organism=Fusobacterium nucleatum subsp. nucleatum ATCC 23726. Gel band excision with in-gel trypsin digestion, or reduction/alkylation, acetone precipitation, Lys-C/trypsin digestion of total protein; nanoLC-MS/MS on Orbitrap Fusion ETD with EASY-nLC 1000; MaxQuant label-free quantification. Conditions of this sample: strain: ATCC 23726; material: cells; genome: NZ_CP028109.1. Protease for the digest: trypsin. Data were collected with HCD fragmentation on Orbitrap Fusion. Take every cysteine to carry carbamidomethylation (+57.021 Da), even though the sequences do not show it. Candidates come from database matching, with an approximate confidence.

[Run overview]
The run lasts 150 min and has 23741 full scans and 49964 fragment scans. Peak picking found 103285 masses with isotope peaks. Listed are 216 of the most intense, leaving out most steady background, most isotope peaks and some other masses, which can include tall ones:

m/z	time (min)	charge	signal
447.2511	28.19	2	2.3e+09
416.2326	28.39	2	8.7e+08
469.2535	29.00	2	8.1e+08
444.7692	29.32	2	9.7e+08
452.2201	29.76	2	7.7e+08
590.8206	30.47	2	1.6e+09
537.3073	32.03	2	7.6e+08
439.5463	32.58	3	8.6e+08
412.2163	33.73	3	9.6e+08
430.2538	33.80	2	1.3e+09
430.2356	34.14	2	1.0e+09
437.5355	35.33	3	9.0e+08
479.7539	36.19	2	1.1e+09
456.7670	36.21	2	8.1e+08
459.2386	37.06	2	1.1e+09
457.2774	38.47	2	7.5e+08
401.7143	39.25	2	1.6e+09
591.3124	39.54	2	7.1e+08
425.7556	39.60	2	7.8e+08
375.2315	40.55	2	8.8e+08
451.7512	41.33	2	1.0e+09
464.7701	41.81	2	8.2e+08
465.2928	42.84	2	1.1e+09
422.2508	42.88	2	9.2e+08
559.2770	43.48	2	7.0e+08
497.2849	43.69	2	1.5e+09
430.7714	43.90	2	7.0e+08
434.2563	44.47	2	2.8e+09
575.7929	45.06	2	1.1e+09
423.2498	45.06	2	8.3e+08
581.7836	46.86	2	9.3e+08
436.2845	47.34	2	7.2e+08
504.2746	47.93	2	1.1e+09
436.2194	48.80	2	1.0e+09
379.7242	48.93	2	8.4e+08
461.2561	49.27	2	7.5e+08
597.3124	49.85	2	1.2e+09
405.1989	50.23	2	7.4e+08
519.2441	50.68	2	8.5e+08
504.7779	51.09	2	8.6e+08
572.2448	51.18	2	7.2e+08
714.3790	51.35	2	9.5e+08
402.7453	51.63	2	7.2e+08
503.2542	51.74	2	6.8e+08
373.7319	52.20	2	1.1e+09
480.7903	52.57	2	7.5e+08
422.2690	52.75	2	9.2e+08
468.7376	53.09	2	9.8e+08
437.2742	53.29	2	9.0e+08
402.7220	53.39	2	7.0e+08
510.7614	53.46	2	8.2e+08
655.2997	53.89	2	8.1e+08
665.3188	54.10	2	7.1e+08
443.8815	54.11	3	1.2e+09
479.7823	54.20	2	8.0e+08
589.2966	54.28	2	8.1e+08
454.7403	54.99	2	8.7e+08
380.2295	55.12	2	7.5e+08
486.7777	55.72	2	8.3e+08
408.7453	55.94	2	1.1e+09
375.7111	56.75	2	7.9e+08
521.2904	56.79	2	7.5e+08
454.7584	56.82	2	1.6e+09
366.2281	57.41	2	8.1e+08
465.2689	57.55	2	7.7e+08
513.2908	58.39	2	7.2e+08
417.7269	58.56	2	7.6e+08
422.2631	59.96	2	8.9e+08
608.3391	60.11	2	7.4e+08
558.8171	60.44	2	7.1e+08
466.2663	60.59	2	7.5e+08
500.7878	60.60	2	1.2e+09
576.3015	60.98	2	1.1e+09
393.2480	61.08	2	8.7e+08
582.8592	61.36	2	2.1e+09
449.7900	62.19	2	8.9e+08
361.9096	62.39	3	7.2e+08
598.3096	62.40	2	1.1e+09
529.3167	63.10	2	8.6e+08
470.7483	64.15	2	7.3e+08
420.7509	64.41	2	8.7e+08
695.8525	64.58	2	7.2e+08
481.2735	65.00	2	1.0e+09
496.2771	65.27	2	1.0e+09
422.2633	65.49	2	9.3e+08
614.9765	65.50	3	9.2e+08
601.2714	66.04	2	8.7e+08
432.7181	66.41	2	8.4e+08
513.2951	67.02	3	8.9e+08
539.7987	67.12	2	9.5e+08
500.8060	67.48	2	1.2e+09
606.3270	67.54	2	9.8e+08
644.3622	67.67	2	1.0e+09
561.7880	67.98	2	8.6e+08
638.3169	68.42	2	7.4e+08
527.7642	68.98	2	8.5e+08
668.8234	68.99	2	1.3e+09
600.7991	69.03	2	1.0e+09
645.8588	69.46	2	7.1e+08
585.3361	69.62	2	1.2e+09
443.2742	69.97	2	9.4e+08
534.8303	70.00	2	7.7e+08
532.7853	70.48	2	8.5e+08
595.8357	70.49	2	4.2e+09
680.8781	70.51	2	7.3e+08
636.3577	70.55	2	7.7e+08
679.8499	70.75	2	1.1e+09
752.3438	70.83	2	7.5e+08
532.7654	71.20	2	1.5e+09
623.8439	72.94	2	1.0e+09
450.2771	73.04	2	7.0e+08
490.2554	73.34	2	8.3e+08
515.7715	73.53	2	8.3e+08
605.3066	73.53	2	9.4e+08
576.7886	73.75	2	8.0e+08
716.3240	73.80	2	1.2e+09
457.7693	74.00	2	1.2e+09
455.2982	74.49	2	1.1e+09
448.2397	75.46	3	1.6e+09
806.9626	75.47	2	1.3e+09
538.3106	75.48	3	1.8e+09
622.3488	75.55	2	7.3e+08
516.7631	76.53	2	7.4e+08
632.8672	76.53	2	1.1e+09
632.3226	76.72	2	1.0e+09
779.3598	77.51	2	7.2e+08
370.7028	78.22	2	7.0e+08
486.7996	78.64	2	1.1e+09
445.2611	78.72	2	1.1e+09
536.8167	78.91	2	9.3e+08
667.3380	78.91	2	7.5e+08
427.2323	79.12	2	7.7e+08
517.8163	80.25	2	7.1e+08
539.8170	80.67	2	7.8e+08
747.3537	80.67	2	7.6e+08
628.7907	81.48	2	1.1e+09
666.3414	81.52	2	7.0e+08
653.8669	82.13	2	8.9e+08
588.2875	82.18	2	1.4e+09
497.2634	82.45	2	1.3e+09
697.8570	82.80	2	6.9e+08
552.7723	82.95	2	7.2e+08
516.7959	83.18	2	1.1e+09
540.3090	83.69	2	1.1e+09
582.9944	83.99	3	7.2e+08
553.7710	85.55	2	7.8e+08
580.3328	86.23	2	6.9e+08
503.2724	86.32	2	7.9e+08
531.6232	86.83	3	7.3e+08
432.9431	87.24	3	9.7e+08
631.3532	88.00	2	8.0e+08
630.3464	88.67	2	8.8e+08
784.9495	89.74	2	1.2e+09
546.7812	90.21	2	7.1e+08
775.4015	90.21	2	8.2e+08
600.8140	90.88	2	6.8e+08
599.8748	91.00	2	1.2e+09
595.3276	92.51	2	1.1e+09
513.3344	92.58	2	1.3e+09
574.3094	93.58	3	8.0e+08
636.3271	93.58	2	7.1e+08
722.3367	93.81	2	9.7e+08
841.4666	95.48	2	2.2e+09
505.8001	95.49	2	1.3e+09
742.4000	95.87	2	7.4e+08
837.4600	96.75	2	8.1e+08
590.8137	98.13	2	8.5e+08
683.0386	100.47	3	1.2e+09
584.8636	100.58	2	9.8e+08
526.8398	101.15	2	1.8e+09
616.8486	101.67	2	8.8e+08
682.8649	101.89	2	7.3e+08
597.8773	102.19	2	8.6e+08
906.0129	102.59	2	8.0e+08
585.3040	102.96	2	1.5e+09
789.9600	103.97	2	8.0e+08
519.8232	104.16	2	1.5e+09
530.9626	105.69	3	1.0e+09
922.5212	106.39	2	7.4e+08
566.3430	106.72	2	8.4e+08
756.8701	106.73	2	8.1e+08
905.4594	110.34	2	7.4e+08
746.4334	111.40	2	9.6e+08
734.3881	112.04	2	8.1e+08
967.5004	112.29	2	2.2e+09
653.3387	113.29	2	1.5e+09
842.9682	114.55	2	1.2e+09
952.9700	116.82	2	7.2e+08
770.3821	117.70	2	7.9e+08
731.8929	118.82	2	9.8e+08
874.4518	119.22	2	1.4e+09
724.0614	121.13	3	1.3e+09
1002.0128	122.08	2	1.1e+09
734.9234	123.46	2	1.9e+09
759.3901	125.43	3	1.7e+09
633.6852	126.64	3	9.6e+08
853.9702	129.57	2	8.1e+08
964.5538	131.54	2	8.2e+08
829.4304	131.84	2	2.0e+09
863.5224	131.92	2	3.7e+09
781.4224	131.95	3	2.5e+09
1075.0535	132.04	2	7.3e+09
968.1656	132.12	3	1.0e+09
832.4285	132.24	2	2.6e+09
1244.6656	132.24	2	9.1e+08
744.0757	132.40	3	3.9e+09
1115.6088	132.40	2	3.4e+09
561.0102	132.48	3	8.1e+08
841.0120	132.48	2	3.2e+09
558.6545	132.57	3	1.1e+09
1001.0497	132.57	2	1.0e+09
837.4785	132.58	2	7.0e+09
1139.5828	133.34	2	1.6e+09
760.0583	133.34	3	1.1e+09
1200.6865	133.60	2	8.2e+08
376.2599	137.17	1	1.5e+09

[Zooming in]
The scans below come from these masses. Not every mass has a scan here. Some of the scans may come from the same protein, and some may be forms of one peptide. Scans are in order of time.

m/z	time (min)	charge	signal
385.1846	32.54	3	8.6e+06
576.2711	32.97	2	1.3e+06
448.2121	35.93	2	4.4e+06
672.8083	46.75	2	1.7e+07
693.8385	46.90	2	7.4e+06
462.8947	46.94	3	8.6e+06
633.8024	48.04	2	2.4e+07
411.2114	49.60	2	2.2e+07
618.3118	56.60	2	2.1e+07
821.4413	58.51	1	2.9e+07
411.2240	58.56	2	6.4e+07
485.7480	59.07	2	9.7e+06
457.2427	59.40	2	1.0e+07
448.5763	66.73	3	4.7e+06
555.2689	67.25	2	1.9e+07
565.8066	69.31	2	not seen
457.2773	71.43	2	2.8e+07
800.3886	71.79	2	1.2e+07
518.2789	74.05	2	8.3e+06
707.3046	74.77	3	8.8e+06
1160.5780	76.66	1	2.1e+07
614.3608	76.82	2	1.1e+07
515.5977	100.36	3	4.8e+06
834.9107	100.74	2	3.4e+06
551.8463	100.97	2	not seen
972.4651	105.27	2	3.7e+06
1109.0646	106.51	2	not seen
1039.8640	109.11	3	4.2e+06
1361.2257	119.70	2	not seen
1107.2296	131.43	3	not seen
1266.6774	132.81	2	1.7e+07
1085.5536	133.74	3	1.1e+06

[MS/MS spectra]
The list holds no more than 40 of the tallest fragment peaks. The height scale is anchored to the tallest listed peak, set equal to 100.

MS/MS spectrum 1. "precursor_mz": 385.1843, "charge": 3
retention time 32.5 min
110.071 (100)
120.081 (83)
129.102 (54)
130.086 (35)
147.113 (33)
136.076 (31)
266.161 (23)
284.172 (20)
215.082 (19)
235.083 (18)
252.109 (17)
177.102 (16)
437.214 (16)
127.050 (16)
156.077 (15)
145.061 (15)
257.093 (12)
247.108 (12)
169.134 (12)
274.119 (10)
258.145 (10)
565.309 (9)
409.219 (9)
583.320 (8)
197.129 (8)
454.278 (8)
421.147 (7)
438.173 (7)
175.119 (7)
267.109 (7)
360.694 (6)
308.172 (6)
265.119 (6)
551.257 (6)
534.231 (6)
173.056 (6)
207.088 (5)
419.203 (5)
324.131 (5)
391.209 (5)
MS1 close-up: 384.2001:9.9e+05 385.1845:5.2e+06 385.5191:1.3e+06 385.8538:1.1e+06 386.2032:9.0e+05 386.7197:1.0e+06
Peptide call: DGFNHEGIHK
Estimated confidence: very strong
Also possible: none close
Explained peaks: 110.07: immonium H; 120.08: immonium F; 129.10: y1-H2O; 130.09: y1-NH3; 147.11: y1; 266.16: y2-H2O; 284.17: y2; 252.11: NH internal; 437.21: HEGI internal; 145.06: a2; 565.31: y5-H2O; 583.32: y5; 454.28: y4; 438.17: NHEG internal; 267.11: HE internal; 360.69: y6²⁺; 308.17: GIH internal; 173.06: b2; 324.13: HEG internal

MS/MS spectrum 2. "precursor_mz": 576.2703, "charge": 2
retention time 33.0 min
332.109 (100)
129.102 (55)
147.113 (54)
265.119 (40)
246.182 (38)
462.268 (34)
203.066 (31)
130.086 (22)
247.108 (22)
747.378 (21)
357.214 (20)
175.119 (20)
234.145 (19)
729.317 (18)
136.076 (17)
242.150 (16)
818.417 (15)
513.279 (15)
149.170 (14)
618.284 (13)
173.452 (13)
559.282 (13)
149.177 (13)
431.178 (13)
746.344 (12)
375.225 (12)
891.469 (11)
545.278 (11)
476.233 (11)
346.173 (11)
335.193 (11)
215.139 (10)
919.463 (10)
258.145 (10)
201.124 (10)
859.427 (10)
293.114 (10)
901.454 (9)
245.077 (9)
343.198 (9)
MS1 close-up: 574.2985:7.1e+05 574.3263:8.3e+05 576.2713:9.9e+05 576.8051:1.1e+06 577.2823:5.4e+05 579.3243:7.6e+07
Peptide call: EYLQENNNK
Estimated confidence: strong
Also possible: none close
Explained peaks: 129.10: y1-H2O; 147.11: y1; 265.12: a2; 130.09: y1-NH3; 729.32: y6-NH3; 136.08: immonium Y; 618.28: y5; 746.34: y6; 859.43: y7; 293.11: b2
Likely also present: YRGIQEATSK (2+, m/z 576.80): 234.15: y2; 335.19: y3; 747.38: b6; 818.42: b7; 919.46: b8

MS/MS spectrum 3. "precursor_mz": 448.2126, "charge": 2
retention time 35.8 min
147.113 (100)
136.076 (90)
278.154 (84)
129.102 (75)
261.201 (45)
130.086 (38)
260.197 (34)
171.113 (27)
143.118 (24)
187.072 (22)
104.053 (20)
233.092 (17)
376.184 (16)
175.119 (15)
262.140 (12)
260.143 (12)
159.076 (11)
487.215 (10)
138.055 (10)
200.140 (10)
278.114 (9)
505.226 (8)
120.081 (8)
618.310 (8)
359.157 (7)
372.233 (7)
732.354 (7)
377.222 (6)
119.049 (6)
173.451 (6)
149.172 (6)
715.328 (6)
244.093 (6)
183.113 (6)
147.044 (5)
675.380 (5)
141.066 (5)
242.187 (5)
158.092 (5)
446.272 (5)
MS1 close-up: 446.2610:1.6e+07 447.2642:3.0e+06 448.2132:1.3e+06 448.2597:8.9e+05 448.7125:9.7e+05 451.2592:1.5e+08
Peptide call: YNIENDK
Estimated confidence: very strong
Also possible: none close
Explained peaks: 147.11: y1; 136.08: immonium Y; 129.10: y1-H2O; 130.09: y1-NH3; 376.18: y3; 262.14: y2; 487.22: y4-H2O; 278.11: b2; 505.23: y4; 618.31: y5; 359.16: y3-NH3; 732.35: y6; 715.33: y6-NH3

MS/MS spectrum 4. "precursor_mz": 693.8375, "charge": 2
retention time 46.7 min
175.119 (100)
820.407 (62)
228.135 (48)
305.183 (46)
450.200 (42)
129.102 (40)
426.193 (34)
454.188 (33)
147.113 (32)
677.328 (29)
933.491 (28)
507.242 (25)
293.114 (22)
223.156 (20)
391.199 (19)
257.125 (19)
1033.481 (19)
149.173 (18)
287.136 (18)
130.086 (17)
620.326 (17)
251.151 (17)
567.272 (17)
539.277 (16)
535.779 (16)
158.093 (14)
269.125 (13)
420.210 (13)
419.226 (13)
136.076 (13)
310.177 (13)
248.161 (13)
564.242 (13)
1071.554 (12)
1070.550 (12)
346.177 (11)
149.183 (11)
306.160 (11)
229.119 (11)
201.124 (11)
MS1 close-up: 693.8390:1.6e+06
Peptide call: MGQHIAELSDGTK
Estimated confidence: very strong
Also possible: none close
Explained peaks: 820.41: y8; 305.18: y3; 129.10: y1-H2O; 426.19: a4; 454.19: b4; 147.11: y1; 933.49: y9; 507.24: y5; 130.09: y1-NH3; 620.33: y6; 567.27: b5; 539.28: a5; 535.78: y10²⁺; 420.21: y4; 248.16: y2; 1071.55: y10 13C; 1070.55: y10

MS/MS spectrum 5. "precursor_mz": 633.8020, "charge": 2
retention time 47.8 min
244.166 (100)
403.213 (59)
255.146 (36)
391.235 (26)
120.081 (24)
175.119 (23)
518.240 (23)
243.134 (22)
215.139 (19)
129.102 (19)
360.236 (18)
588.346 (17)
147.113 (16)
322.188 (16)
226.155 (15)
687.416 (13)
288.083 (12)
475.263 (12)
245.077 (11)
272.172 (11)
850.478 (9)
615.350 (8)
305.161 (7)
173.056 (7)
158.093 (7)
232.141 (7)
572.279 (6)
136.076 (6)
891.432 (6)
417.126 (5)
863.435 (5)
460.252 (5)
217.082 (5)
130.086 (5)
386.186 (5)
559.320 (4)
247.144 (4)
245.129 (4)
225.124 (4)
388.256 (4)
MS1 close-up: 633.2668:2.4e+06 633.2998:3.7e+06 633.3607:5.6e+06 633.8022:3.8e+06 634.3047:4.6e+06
Peptide call: no peptide assigned

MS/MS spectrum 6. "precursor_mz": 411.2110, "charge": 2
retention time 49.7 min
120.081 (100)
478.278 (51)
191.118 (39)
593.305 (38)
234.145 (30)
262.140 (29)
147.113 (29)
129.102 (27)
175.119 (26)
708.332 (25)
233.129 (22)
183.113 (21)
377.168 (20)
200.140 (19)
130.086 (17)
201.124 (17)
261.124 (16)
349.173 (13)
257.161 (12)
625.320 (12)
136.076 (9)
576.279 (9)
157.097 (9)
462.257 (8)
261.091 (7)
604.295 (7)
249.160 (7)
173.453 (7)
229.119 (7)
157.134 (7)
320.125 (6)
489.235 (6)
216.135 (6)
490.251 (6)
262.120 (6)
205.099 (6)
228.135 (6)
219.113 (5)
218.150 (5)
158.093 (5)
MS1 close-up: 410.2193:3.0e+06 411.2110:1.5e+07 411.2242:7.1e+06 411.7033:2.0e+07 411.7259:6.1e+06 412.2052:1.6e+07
Peptide call: no confident match

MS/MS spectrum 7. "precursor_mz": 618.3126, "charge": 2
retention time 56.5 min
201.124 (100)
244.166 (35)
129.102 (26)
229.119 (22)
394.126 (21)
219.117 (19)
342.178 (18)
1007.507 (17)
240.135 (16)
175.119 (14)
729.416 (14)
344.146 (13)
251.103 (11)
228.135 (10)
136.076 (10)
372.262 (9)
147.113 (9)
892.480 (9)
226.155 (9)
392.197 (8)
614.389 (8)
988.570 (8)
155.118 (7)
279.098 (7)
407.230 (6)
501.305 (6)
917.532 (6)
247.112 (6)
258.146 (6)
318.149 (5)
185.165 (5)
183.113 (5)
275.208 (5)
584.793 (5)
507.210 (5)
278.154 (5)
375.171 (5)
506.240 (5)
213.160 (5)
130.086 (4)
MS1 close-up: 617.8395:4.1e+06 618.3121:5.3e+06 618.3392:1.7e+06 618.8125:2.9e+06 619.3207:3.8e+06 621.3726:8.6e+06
Peptide call: DIDYDIEKPK
Estimated confidence: very strong
Also possible: none close
Explained peaks: 201.12: a2; 244.17: y2; 129.10: y1-H2O; 229.12: b2; 394.13: DYD internal; 1007.51: y8; 240.14: EK-H2O internal; 729.42: y6; 344.15: b3; 251.10: DY-CO internal; 136.08: immonium Y; 372.26: y3; 147.11: y1; 892.48: y7; 226.16: y2-H2O; 614.39: y5; 279.10: DY internal; 501.31: y4; 258.15: EK internal; 507.21: b4; 130.09: y1-NH3

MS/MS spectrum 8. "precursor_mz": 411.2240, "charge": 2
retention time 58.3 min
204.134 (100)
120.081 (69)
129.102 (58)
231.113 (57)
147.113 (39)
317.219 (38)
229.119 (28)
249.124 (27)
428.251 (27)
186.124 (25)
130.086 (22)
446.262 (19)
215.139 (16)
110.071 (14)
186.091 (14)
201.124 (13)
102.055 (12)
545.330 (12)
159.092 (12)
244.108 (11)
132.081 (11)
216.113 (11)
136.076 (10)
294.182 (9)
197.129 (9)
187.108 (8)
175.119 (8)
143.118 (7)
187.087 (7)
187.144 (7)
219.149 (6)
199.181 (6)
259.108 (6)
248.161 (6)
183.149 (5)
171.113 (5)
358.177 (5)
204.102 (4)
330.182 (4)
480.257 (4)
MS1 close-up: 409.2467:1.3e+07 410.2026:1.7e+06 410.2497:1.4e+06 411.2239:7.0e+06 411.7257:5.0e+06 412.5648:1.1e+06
Peptide call: EFVEIGK
Estimated confidence: very strong
Also possible: none close
Explained peaks: 204.13: y2; 120.08: immonium F; 129.10: y1-H2O; 147.11: y1; 317.22: y3; 229.12: VE internal; 249.12: a2; 428.25: y4-H2O; 186.12: y2-H2O; 130.09: y1-NH3; 446.26: y4; 201.12: VE-CO internal; 102.06: a1; 545.33: y5; 187.11: y2-NH3; 143.12: IG-CO internal; 259.11: b2-H2O; 171.11: IG internal; 358.18: b3-H2O

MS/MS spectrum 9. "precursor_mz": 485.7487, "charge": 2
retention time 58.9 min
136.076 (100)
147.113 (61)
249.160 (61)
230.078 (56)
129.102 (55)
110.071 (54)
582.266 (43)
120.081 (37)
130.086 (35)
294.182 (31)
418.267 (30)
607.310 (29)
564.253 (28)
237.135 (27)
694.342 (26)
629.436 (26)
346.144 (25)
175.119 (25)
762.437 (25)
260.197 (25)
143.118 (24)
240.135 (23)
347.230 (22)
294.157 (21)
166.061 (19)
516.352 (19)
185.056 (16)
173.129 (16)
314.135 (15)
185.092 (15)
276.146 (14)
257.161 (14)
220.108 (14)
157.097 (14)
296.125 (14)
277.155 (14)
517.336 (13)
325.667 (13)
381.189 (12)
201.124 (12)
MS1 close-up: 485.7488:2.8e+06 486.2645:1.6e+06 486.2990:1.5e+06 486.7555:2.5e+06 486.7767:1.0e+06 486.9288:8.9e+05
Peptide call: IYSPSEFK
Estimated confidence: very strong
Also possible: none close
Explained peaks: 136.08: immonium Y; 147.11: y1; 249.16: a2; 129.10: y1-H2O; 120.08: immonium F; 130.09: y1-NH3; 294.18: y2; 607.31: y5; 694.34: y6; 314.14: PSE internal; 296.13: PSE-H2O internal; 277.16: b2

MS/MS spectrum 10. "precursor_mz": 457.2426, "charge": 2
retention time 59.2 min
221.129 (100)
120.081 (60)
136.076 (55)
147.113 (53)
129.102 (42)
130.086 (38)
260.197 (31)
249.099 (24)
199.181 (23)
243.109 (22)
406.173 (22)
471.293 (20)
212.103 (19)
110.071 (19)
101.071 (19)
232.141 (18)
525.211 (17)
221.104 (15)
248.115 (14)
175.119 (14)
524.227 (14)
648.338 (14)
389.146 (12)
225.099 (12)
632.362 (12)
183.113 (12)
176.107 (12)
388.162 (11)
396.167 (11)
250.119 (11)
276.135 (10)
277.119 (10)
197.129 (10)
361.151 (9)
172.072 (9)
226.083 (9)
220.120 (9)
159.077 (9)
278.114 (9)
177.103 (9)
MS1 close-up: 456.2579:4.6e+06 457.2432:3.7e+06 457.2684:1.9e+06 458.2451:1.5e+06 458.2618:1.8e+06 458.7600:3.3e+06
Peptide call: TFQNYIK
Estimated confidence: strong
Also possible: none close
Explained peaks: 221.13: a2; 120.08: immonium F; 136.08: immonium Y; 147.11: y1; 129.10: y1-H2O; 130.09: y1-NH3; 260.20: y2; 243.11: QN internal; 406.17: QNY internal; 101.07: immonium Q; 648.34: y5-NH3; 250.12: NY-CO internal; 276.14: FQ internal; 278.11: NY internal

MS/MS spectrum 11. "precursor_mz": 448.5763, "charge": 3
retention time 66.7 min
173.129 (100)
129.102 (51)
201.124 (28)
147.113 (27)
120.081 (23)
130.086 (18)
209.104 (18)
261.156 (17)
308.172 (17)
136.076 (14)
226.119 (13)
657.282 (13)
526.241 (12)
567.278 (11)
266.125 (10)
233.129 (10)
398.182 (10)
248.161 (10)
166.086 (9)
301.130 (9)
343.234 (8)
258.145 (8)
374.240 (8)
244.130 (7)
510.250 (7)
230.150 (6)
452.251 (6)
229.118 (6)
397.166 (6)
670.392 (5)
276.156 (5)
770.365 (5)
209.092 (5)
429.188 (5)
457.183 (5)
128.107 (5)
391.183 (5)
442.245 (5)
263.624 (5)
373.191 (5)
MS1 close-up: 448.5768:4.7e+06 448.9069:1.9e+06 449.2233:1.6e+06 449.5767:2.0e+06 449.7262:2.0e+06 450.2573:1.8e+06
Peptide call: SLPYHQMILNK
Estimated confidence: very strong
Also possible: none close
Explained peaks: 173.13: a2; 129.10: y1-H2O; 201.12: b2; 147.11: y1; 130.09: y1-NH3; 261.16: y2; 136.08: immonium Y; 657.28: PYHQM internal; 526.24: PYHQ internal; 266.13: HQ internal; 398.18: PYH internal; 301.13: YH internal; 374.24: y3; 244.13: y2-NH3; 510.25: HQMI internal; 397.17: HQM internal; 770.37: PYHQMI internal; 429.19: YHQ internal; 442.25: y7²⁺; 373.19: QMI internal

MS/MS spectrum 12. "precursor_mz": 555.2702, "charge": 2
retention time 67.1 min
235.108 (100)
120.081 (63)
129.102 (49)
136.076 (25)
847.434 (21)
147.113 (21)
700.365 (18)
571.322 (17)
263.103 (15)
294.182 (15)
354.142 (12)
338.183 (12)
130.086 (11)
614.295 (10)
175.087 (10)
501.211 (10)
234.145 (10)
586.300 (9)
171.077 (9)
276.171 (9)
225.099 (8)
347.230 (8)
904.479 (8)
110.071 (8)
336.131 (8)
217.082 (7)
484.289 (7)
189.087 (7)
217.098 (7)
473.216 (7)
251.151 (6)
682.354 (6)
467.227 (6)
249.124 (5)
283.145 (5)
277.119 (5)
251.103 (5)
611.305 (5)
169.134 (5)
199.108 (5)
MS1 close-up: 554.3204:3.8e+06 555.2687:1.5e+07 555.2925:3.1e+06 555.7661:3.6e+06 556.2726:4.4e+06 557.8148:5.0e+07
Peptide call: DFFESHLSK
Estimated confidence: strong
Also possible: none close
Explained peaks: 235.11: a2; 120.08: immonium F; 129.10: y1-H2O; 847.43: y7; 147.11: y1; 700.37: y6; 571.32: y5; 263.10: b2; 354.14: ESH internal; 338.18: SHL internal; 130.09: y1-NH3; 501.21: FESH internal; 234.15: y2; 225.10: SH internal; 347.23: y3; 110.07: immonium H; 336.13: ESH-H2O internal; 217.08: ES internal; 484.29: y4; 189.09: ES-CO internal; 251.15: HL internal; 682.35: y6-H2O; 467.23: ESHL internal; 249.12: FE-CO internal; 277.12: FE internal

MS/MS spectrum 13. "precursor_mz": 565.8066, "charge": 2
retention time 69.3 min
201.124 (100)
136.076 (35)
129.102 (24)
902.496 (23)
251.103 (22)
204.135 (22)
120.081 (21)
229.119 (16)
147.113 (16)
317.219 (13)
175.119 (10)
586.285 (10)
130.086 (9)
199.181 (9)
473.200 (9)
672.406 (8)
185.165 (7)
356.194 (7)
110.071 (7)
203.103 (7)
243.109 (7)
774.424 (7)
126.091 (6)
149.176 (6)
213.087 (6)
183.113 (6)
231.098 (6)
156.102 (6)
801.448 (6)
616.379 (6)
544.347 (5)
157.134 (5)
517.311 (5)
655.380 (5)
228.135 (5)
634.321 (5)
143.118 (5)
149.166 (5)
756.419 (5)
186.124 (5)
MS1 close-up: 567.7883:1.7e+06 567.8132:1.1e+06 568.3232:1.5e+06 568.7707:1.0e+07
Peptide call: DITEQNILGK
Estimated confidence: very strong
Also possible: none close
Explained peaks: 201.12: a2; 129.10: y1-H2O; 902.50: y8; 204.14: y2; 229.12: b2; 147.11: y1; 317.22: y3; 130.09: y1-NH3; 473.20: TEQN internal; 672.41: y6; 356.19: QNI internal; 203.10: TE-CO internal; 243.11: QN internal; 213.09: TE-H2O internal; 231.10: TE internal; 801.45: y7; 544.35: y5; 655.38: y6-NH3; 228.14: NI internal; 186.12: y2-H2O

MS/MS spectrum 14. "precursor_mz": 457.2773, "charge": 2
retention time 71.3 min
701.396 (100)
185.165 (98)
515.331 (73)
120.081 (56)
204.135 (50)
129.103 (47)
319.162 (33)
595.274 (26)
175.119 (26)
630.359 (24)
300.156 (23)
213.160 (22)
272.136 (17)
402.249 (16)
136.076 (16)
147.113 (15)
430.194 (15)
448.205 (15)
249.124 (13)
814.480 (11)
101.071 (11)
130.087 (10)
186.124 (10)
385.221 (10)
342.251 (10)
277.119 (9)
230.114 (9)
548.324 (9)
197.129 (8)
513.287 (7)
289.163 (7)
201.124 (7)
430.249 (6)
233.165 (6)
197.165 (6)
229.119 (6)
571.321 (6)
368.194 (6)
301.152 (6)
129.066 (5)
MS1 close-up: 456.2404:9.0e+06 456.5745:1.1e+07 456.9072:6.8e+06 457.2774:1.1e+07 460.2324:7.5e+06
Peptide call: VIADILNR
Estimated confidence: very strong
Also possible: none close
Explained peaks: 701.40: y6; 185.17: a2; 515.33: y4; 175.12: y1; 630.36: y5; 300.16: IAD internal; 213.16: b2; 272.14: y2-NH3; 402.25: y3; 814.48: y7; 385.22: y3-NH3; 289.16: y2; 201.12: DI-CO internal; 229.12: DI internal
Likely also present: KIGMTQIFEDGK (3+, m/z 456.24): 147.11: y1; 204.14: y2; 319.16: y3; 430.25: b4; 448.21: y4; 595.27: y5

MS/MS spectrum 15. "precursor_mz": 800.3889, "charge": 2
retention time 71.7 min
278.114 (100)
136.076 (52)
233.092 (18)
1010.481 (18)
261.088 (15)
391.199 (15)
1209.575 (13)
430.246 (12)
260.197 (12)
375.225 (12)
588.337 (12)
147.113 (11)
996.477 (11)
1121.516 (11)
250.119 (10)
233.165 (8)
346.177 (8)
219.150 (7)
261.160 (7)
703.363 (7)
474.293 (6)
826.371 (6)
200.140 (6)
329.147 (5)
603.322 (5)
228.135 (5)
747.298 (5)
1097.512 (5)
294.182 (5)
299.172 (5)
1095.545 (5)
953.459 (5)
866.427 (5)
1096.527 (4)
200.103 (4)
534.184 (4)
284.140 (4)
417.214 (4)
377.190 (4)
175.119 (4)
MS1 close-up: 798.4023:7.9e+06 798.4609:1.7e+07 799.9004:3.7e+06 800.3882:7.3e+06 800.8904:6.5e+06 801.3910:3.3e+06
Peptide call: YNIAQGSYDNVDLK
Estimated confidence: very strong
Also possible: none close
Explained peaks: 278.11: b2; 136.08: immonium Y; 1010.48: y9; 261.09: b2-NH3; 391.20: b3; 1209.58: y11; 260.20: y2; 375.23: y3; 588.34: y5; 147.11: y1; 1121.52: y10-NH3; 250.12: a2; 703.36: y6; 474.29: y4; 200.14: NI-CO internal; 329.15: DNV internal; 228.14: NI internal; 299.17: NIA internal; 953.46: y8; 866.43: y7; 200.10: AQ internal

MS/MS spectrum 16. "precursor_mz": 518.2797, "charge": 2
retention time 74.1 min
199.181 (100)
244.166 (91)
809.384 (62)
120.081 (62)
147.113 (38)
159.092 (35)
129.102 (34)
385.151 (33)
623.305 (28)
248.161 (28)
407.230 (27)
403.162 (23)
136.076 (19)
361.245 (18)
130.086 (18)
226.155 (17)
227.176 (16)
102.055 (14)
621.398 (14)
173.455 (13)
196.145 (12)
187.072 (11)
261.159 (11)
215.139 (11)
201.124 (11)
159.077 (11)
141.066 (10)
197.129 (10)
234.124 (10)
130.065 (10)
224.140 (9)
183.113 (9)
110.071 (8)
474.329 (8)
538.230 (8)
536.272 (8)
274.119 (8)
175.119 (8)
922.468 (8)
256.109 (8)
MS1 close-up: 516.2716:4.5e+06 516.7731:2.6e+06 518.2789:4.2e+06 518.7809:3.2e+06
Peptide call: IIWSEYPK
Estimated confidence: very strong
Also possible: none close
Explained peaks: 199.18: a2; 244.17: y2; 809.38: y6; 147.11: y1; 159.09: immonium W; 129.10: y1-H2O; 385.15: WSE-H2O internal; 623.31: y5; 407.23: y3; 403.16: WSE internal; 136.08: immonium Y; 130.09: y1-NH3; 226.16: y2-H2O; 227.18: b2; 102.06: immonium E; 536.27: y4; 274.12: WS internal; 922.47: y7; 256.11: WS-H2O internal

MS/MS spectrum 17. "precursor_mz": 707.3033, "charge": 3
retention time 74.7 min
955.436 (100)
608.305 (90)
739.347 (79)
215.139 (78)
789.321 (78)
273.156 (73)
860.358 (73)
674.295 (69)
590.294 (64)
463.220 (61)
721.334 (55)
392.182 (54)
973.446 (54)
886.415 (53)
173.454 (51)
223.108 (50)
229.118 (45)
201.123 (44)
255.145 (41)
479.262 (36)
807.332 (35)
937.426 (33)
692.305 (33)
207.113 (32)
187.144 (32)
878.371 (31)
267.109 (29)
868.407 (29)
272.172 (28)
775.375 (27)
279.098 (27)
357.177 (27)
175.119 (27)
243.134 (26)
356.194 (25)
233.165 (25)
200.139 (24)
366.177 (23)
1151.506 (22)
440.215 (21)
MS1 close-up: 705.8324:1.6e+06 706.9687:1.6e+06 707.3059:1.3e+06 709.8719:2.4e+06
Peptide call: not identified

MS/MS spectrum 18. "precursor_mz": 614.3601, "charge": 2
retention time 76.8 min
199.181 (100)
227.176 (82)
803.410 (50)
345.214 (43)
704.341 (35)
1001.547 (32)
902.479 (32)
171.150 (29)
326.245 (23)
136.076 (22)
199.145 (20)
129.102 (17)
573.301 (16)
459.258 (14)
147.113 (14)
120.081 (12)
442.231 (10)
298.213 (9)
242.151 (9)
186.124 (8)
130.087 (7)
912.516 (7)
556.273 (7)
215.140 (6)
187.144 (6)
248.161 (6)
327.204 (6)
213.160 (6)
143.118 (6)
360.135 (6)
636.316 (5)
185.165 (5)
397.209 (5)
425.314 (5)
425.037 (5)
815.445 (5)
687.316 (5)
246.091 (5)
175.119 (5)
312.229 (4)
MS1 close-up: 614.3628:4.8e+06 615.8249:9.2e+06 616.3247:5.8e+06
Peptide call: LIVVVMNNPTK
Estimated confidence: very strong
Also possible: none close
Explained peaks: 199.18: a2; 227.18: b2; 803.41: y7; 345.21: y3; 704.34: y6; 1001.55: y9; 902.48: y8; 171.15: VV-CO internal; 326.25: b3; 199.15: VV internal; 129.10: y1-H2O; 573.30: y5; 459.26: y4; 147.11: y1; 442.23: y4-NH3; 298.21: VVV internal; 130.09: y1-NH3; 556.27: y5-NH3; 248.16: y2; 327.20: y3-H2O; 213.16: IV internal; 360.14: MNN internal; 185.17: IV-CO internal; 425.31: b4; 687.32: y6-NH3; 246.09: MN internal; 312.23: IVV internal

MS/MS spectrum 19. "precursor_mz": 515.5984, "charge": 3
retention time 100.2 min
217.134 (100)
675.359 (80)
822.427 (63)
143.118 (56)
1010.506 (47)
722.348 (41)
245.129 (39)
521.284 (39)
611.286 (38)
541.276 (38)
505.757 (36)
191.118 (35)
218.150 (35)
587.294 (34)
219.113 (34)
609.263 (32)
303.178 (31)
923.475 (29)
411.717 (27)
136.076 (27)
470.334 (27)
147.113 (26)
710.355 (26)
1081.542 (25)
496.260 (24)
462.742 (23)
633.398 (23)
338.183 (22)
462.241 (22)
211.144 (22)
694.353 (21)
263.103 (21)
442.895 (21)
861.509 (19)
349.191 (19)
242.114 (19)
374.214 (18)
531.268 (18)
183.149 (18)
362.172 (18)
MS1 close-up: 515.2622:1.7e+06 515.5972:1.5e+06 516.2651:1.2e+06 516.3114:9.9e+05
Peptide call: VDEHAGLLVDFMAK
Estimated confidence: very strong
Also possible: none close
Explained peaks: 722.35: b7; 611.29: y5; 218.15: y2; 609.26: b6; 147.11: y1; 710.36: y6; 496.26: y4; 694.35: a7; 349.19: y3

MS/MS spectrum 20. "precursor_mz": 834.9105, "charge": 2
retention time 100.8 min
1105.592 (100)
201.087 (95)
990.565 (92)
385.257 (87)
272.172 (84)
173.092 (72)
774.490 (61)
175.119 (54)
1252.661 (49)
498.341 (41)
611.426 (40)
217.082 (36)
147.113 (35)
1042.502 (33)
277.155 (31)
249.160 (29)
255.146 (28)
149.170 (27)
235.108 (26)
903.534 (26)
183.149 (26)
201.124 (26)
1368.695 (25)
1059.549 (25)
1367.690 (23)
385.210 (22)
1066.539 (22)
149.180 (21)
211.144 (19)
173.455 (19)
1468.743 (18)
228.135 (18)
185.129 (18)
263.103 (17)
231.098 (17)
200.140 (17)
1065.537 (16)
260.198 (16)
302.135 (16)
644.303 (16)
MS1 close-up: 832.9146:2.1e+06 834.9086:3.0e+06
Peptide call: AETDFDSEYLILPR
Estimated confidence: very strong
Also possible: none close
Explained peaks: 1105.59: y9; 201.09: b2; 990.57: y8; 385.26: y3; 272.17: y2; 173.09: a2; 774.49: y6; 175.12: y1; 1252.66: y10; 498.34: y4; 611.43: y5; 217.08: TD internal; 277.16: YL internal; 249.16: YL-CO internal; 255.15: y2-NH3; 235.11: DF-CO internal; 903.53: y7; 183.15: LP-CO internal; 1368.70: y11 13C; 1367.69: y11; 211.14: LP internal; 1468.74: y12; 263.10: DF internal; 231.10: ET internal; 302.14: b3

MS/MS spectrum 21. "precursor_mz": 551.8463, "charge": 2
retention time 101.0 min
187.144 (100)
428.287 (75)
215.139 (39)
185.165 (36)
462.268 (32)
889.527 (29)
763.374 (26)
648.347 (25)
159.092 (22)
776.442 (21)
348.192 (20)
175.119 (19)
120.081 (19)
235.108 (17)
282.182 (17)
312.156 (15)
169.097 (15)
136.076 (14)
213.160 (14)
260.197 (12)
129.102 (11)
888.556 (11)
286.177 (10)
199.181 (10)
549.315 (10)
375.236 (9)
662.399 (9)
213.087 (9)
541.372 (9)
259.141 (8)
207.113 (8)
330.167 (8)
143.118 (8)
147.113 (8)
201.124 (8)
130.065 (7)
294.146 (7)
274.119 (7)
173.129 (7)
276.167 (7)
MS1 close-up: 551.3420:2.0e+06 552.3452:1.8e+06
Peptide call: TLAYLIPAIK
Estimated confidence: very strong
Also possible: none close
Explained peaks: 187.14: a2; 428.29: y4; 215.14: b2; 348.19: LAY internal; 282.18: IPA internal; 136.08: immonium Y; 260.20: y2; 129.10: y1-H2O; 888.56: y8; 286.18: b3; 541.37: y5; 147.11: y1

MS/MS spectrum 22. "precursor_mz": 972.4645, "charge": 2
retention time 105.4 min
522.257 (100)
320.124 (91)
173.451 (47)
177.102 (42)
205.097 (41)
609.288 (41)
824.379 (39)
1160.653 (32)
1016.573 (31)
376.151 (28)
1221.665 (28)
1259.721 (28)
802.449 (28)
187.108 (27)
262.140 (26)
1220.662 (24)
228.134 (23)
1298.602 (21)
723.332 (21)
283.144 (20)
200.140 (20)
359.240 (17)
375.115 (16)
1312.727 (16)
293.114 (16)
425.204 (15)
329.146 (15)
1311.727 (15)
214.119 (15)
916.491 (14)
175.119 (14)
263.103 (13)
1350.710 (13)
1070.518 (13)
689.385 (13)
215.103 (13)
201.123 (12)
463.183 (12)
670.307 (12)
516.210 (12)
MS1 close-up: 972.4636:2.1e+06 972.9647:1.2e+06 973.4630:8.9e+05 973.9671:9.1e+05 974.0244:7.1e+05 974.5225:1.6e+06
Peptide call: GFDVNLNNVFTNSPYDK
Estimated confidence: very strong
Also possible: none close
Explained peaks: 522.26: y4; 320.12: b3; 177.10: a2; 205.10: b2; 609.29: y5; 824.38: y7; 376.15: PYD internal; 187.11: DV-CO internal; 262.14: y2; 228.13: NL internal; 1298.60: y11; 723.33: y6; 200.14: NL-CO internal; 425.20: y3; 329.15: DVN internal; 214.12: VN internal; 263.10: FD internal; 1070.52: y9; 215.10: DV internal; 463.18: SPYD internal; 516.21: b5-NH3

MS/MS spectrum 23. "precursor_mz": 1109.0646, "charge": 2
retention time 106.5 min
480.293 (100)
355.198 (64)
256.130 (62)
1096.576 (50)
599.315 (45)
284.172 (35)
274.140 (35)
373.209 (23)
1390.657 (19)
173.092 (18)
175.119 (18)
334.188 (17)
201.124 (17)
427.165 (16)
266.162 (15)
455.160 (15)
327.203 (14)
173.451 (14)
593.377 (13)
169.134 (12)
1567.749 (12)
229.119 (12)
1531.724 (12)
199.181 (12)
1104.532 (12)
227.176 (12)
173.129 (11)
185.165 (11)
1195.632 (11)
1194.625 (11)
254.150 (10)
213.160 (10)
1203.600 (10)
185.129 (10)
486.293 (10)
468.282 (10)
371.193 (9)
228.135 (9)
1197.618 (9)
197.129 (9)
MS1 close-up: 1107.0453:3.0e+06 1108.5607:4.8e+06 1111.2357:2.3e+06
Peptide call: no reliable match

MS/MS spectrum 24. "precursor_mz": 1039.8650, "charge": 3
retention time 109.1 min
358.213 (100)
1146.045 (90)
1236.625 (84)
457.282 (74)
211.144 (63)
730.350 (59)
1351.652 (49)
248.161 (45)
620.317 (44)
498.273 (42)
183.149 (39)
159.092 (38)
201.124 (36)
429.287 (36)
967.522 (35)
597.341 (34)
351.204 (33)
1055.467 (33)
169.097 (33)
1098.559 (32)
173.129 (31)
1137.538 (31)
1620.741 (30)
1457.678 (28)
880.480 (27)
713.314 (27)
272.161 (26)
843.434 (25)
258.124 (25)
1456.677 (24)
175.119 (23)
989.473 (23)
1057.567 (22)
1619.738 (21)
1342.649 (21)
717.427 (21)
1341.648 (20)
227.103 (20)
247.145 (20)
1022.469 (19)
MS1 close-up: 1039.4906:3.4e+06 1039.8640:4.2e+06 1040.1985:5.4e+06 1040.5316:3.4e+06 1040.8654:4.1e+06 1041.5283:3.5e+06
Peptide call: VSAPLFVIPESGLNDNLN[Deamidated]GTERPVSFDTK
Estimated confidence: weak
Also possible: none close
Explained peaks: 358.21: PLF internal; 1146.05: y21²⁺; 1236.63: y11; 457.28: PLFV internal; 1351.65: y12; 248.16: y2; 597.34: b6-H2O; 169.10: b2-H2O; 1137.54: y21-NH3²⁺; 989.47: y18²⁺

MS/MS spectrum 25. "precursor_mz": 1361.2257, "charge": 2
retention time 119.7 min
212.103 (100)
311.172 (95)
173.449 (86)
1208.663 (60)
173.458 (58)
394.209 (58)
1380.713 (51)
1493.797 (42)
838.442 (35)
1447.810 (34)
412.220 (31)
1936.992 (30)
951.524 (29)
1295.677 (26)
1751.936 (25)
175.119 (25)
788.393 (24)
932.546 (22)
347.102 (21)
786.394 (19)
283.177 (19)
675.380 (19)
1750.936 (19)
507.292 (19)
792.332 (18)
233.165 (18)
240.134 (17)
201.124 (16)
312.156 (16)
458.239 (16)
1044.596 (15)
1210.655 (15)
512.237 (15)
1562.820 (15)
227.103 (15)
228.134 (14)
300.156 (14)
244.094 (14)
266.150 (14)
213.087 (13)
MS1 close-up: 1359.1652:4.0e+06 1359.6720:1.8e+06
Peptide call: IFPNVTIGEGSIIGDGTVIYSNVSIR
Estimated confidence: strong
Also possible: none close
Explained peaks: 311.17: PNV internal; 1208.66: y11; 1380.71: y13; 1493.80: y14; 838.44: y7; 412.22: PNVT internal; 1936.99: y19; 951.52: y8; 1295.68: y25-H2O²⁺; 1751.94: y17 13C; 175.12: y1; 675.38: y6; 1750.94: y17; 233.17: a2; 458.24: FPNV internal; 1210.66: b12-H2O; 300.16: IGE internal; 244.09: GEG internal

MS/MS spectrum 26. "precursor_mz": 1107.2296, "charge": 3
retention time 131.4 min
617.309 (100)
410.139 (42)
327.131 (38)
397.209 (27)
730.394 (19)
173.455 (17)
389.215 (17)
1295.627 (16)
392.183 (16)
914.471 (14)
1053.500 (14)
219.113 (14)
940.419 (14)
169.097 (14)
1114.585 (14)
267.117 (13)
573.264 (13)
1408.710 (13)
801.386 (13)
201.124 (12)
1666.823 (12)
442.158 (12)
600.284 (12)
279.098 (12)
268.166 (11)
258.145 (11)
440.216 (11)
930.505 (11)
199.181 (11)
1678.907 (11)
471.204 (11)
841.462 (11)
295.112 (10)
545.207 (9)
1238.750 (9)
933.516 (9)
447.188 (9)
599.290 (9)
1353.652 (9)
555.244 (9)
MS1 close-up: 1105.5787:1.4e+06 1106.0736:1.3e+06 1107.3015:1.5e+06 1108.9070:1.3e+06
Peptide call: unidentified

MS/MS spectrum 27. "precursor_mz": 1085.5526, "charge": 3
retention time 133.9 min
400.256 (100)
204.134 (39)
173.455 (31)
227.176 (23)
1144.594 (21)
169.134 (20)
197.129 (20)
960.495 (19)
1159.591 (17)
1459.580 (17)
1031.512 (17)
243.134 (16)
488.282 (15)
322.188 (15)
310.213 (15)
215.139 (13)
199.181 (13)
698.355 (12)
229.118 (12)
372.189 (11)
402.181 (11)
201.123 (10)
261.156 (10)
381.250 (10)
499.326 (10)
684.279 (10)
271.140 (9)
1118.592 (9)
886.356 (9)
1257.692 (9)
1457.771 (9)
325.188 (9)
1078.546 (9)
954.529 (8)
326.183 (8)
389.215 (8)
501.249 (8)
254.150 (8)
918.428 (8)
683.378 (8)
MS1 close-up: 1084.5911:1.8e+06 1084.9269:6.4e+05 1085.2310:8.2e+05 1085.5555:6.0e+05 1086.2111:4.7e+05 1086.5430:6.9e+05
Peptide call: unassigned
Some peaks fit a peptide that may have been co-isolated: ISKEDVDMIILATTTADYIAQGAACIVQNK (3+, m/z 1084.89): 201.12: b2; 261.16: y2; 389.22: y3; 488.28: y4; 918.43: b8; 960.50: y9; 1031.51: b9; 1144.59: b10; 1159.59: y11

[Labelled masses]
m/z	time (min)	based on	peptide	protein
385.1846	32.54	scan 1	DGFNHEGIHK	Uncharacterized protein (D5RBW6)
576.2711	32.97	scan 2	EYLQENNNK	DNA 5'-3' helicase (D5RBJ8)
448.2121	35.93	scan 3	YNIENDK	asnA
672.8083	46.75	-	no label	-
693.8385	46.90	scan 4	MGQHIAELSDGTK	Uncharacterized protein (D5RE45)
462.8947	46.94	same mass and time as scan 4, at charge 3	MGQHIAELSDGTK	Uncharacterized protein (D5RE45)
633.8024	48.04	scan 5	no label	-
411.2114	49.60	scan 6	no label	-
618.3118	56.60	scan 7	DIDYDIEKPK	Uncharacterized protein (D5RE45)
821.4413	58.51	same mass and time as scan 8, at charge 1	EFVEIGK	lpxD
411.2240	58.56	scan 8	EFVEIGK	lpxD
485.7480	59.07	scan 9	IYSPSEFK	Uncharacterized protein (D5RE45)
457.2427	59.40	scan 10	TFQNYIK	Uncharacterized protein (D5RE45)
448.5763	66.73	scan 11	SLPYHQMILNK	asnA
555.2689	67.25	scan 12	DFFESHLSK	asnA
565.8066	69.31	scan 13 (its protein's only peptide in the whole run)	DITEQNILGK	Dinuclear metal center protein, YbgI family (D5RBS2) (rests on one peptide)
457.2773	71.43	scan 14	VIADILNR	a variant or close relative of coaD
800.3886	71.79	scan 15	YNIAQGSYDNVDLK	Uncharacterized protein (D5RE45)
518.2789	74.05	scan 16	IIWSEYPK	Uncharacterized protein (D5RE45)
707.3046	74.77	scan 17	no label	-
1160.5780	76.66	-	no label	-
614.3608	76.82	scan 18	LIVVVMNNPTK	coaD
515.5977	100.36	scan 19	VDEHAGLLVDFMAK	coaD
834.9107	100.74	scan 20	AETDFDSEYLILPR	DNA 5'-3' helicase (D5RBJ8)
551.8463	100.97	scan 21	TLAYLIPAIK	DNA 5'-3' helicase (D5RBJ8)
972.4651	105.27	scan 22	GFDVNLNNVFTNSPYDK	Uncharacterized protein (D5RBW6)
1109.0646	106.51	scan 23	no label	-
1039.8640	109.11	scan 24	VSAPLFVIPESGLNDNLN[Deamidated]GTERPVSFDTK (uncertain)	asnA, if the peptide is right
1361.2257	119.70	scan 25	IFPNVTIGEGSIIGDGTVIYSNVSIR	lpxD
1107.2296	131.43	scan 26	no label	-
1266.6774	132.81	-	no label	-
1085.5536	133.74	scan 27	no label	-

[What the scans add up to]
- Scans 1 and 22: 2 peptides of Uncharacterized protein (HMPREF0397_0701, D5RBW6). These scans cover residues 595-604 and 678-694 of its 772 residues.
- Scans 2, 20 and 21: 3 peptides of DNA 5'-3' helicase (HMPREF0397_0583, D5RBJ8). These scans cover residues 19-27, 175-184 and 339-352 of its 822 residues.
- Scans 3, 11 and 12: 3 peptides of Aspartate--ammonia ligase (asnA, P58824). These scans cover residues 21-29, 86-92 and 268-278 of its 327 residues. Scan 24 may belong here too.
- Scans 4, 7, 9, 10, 15 and 16: 6 peptides of Uncharacterized protein (HMPREF0397_1480, D5RE45). These scans cover residues 60-72, 161-178, 197-203 and 234-255 of its 280 residues.
- Scans 8 and 25: 2 peptides of UDP-3-O-acylglucosamine N-acyltransferase (lpxD, Q8R6D9). These scans cover residues 132-164 of its 332 residues.
- Scans 14, 18 and 19: 3 peptides of Phosphopantetheine adenylyltransferase (coaD, Q8RGX1) or of its close relatives.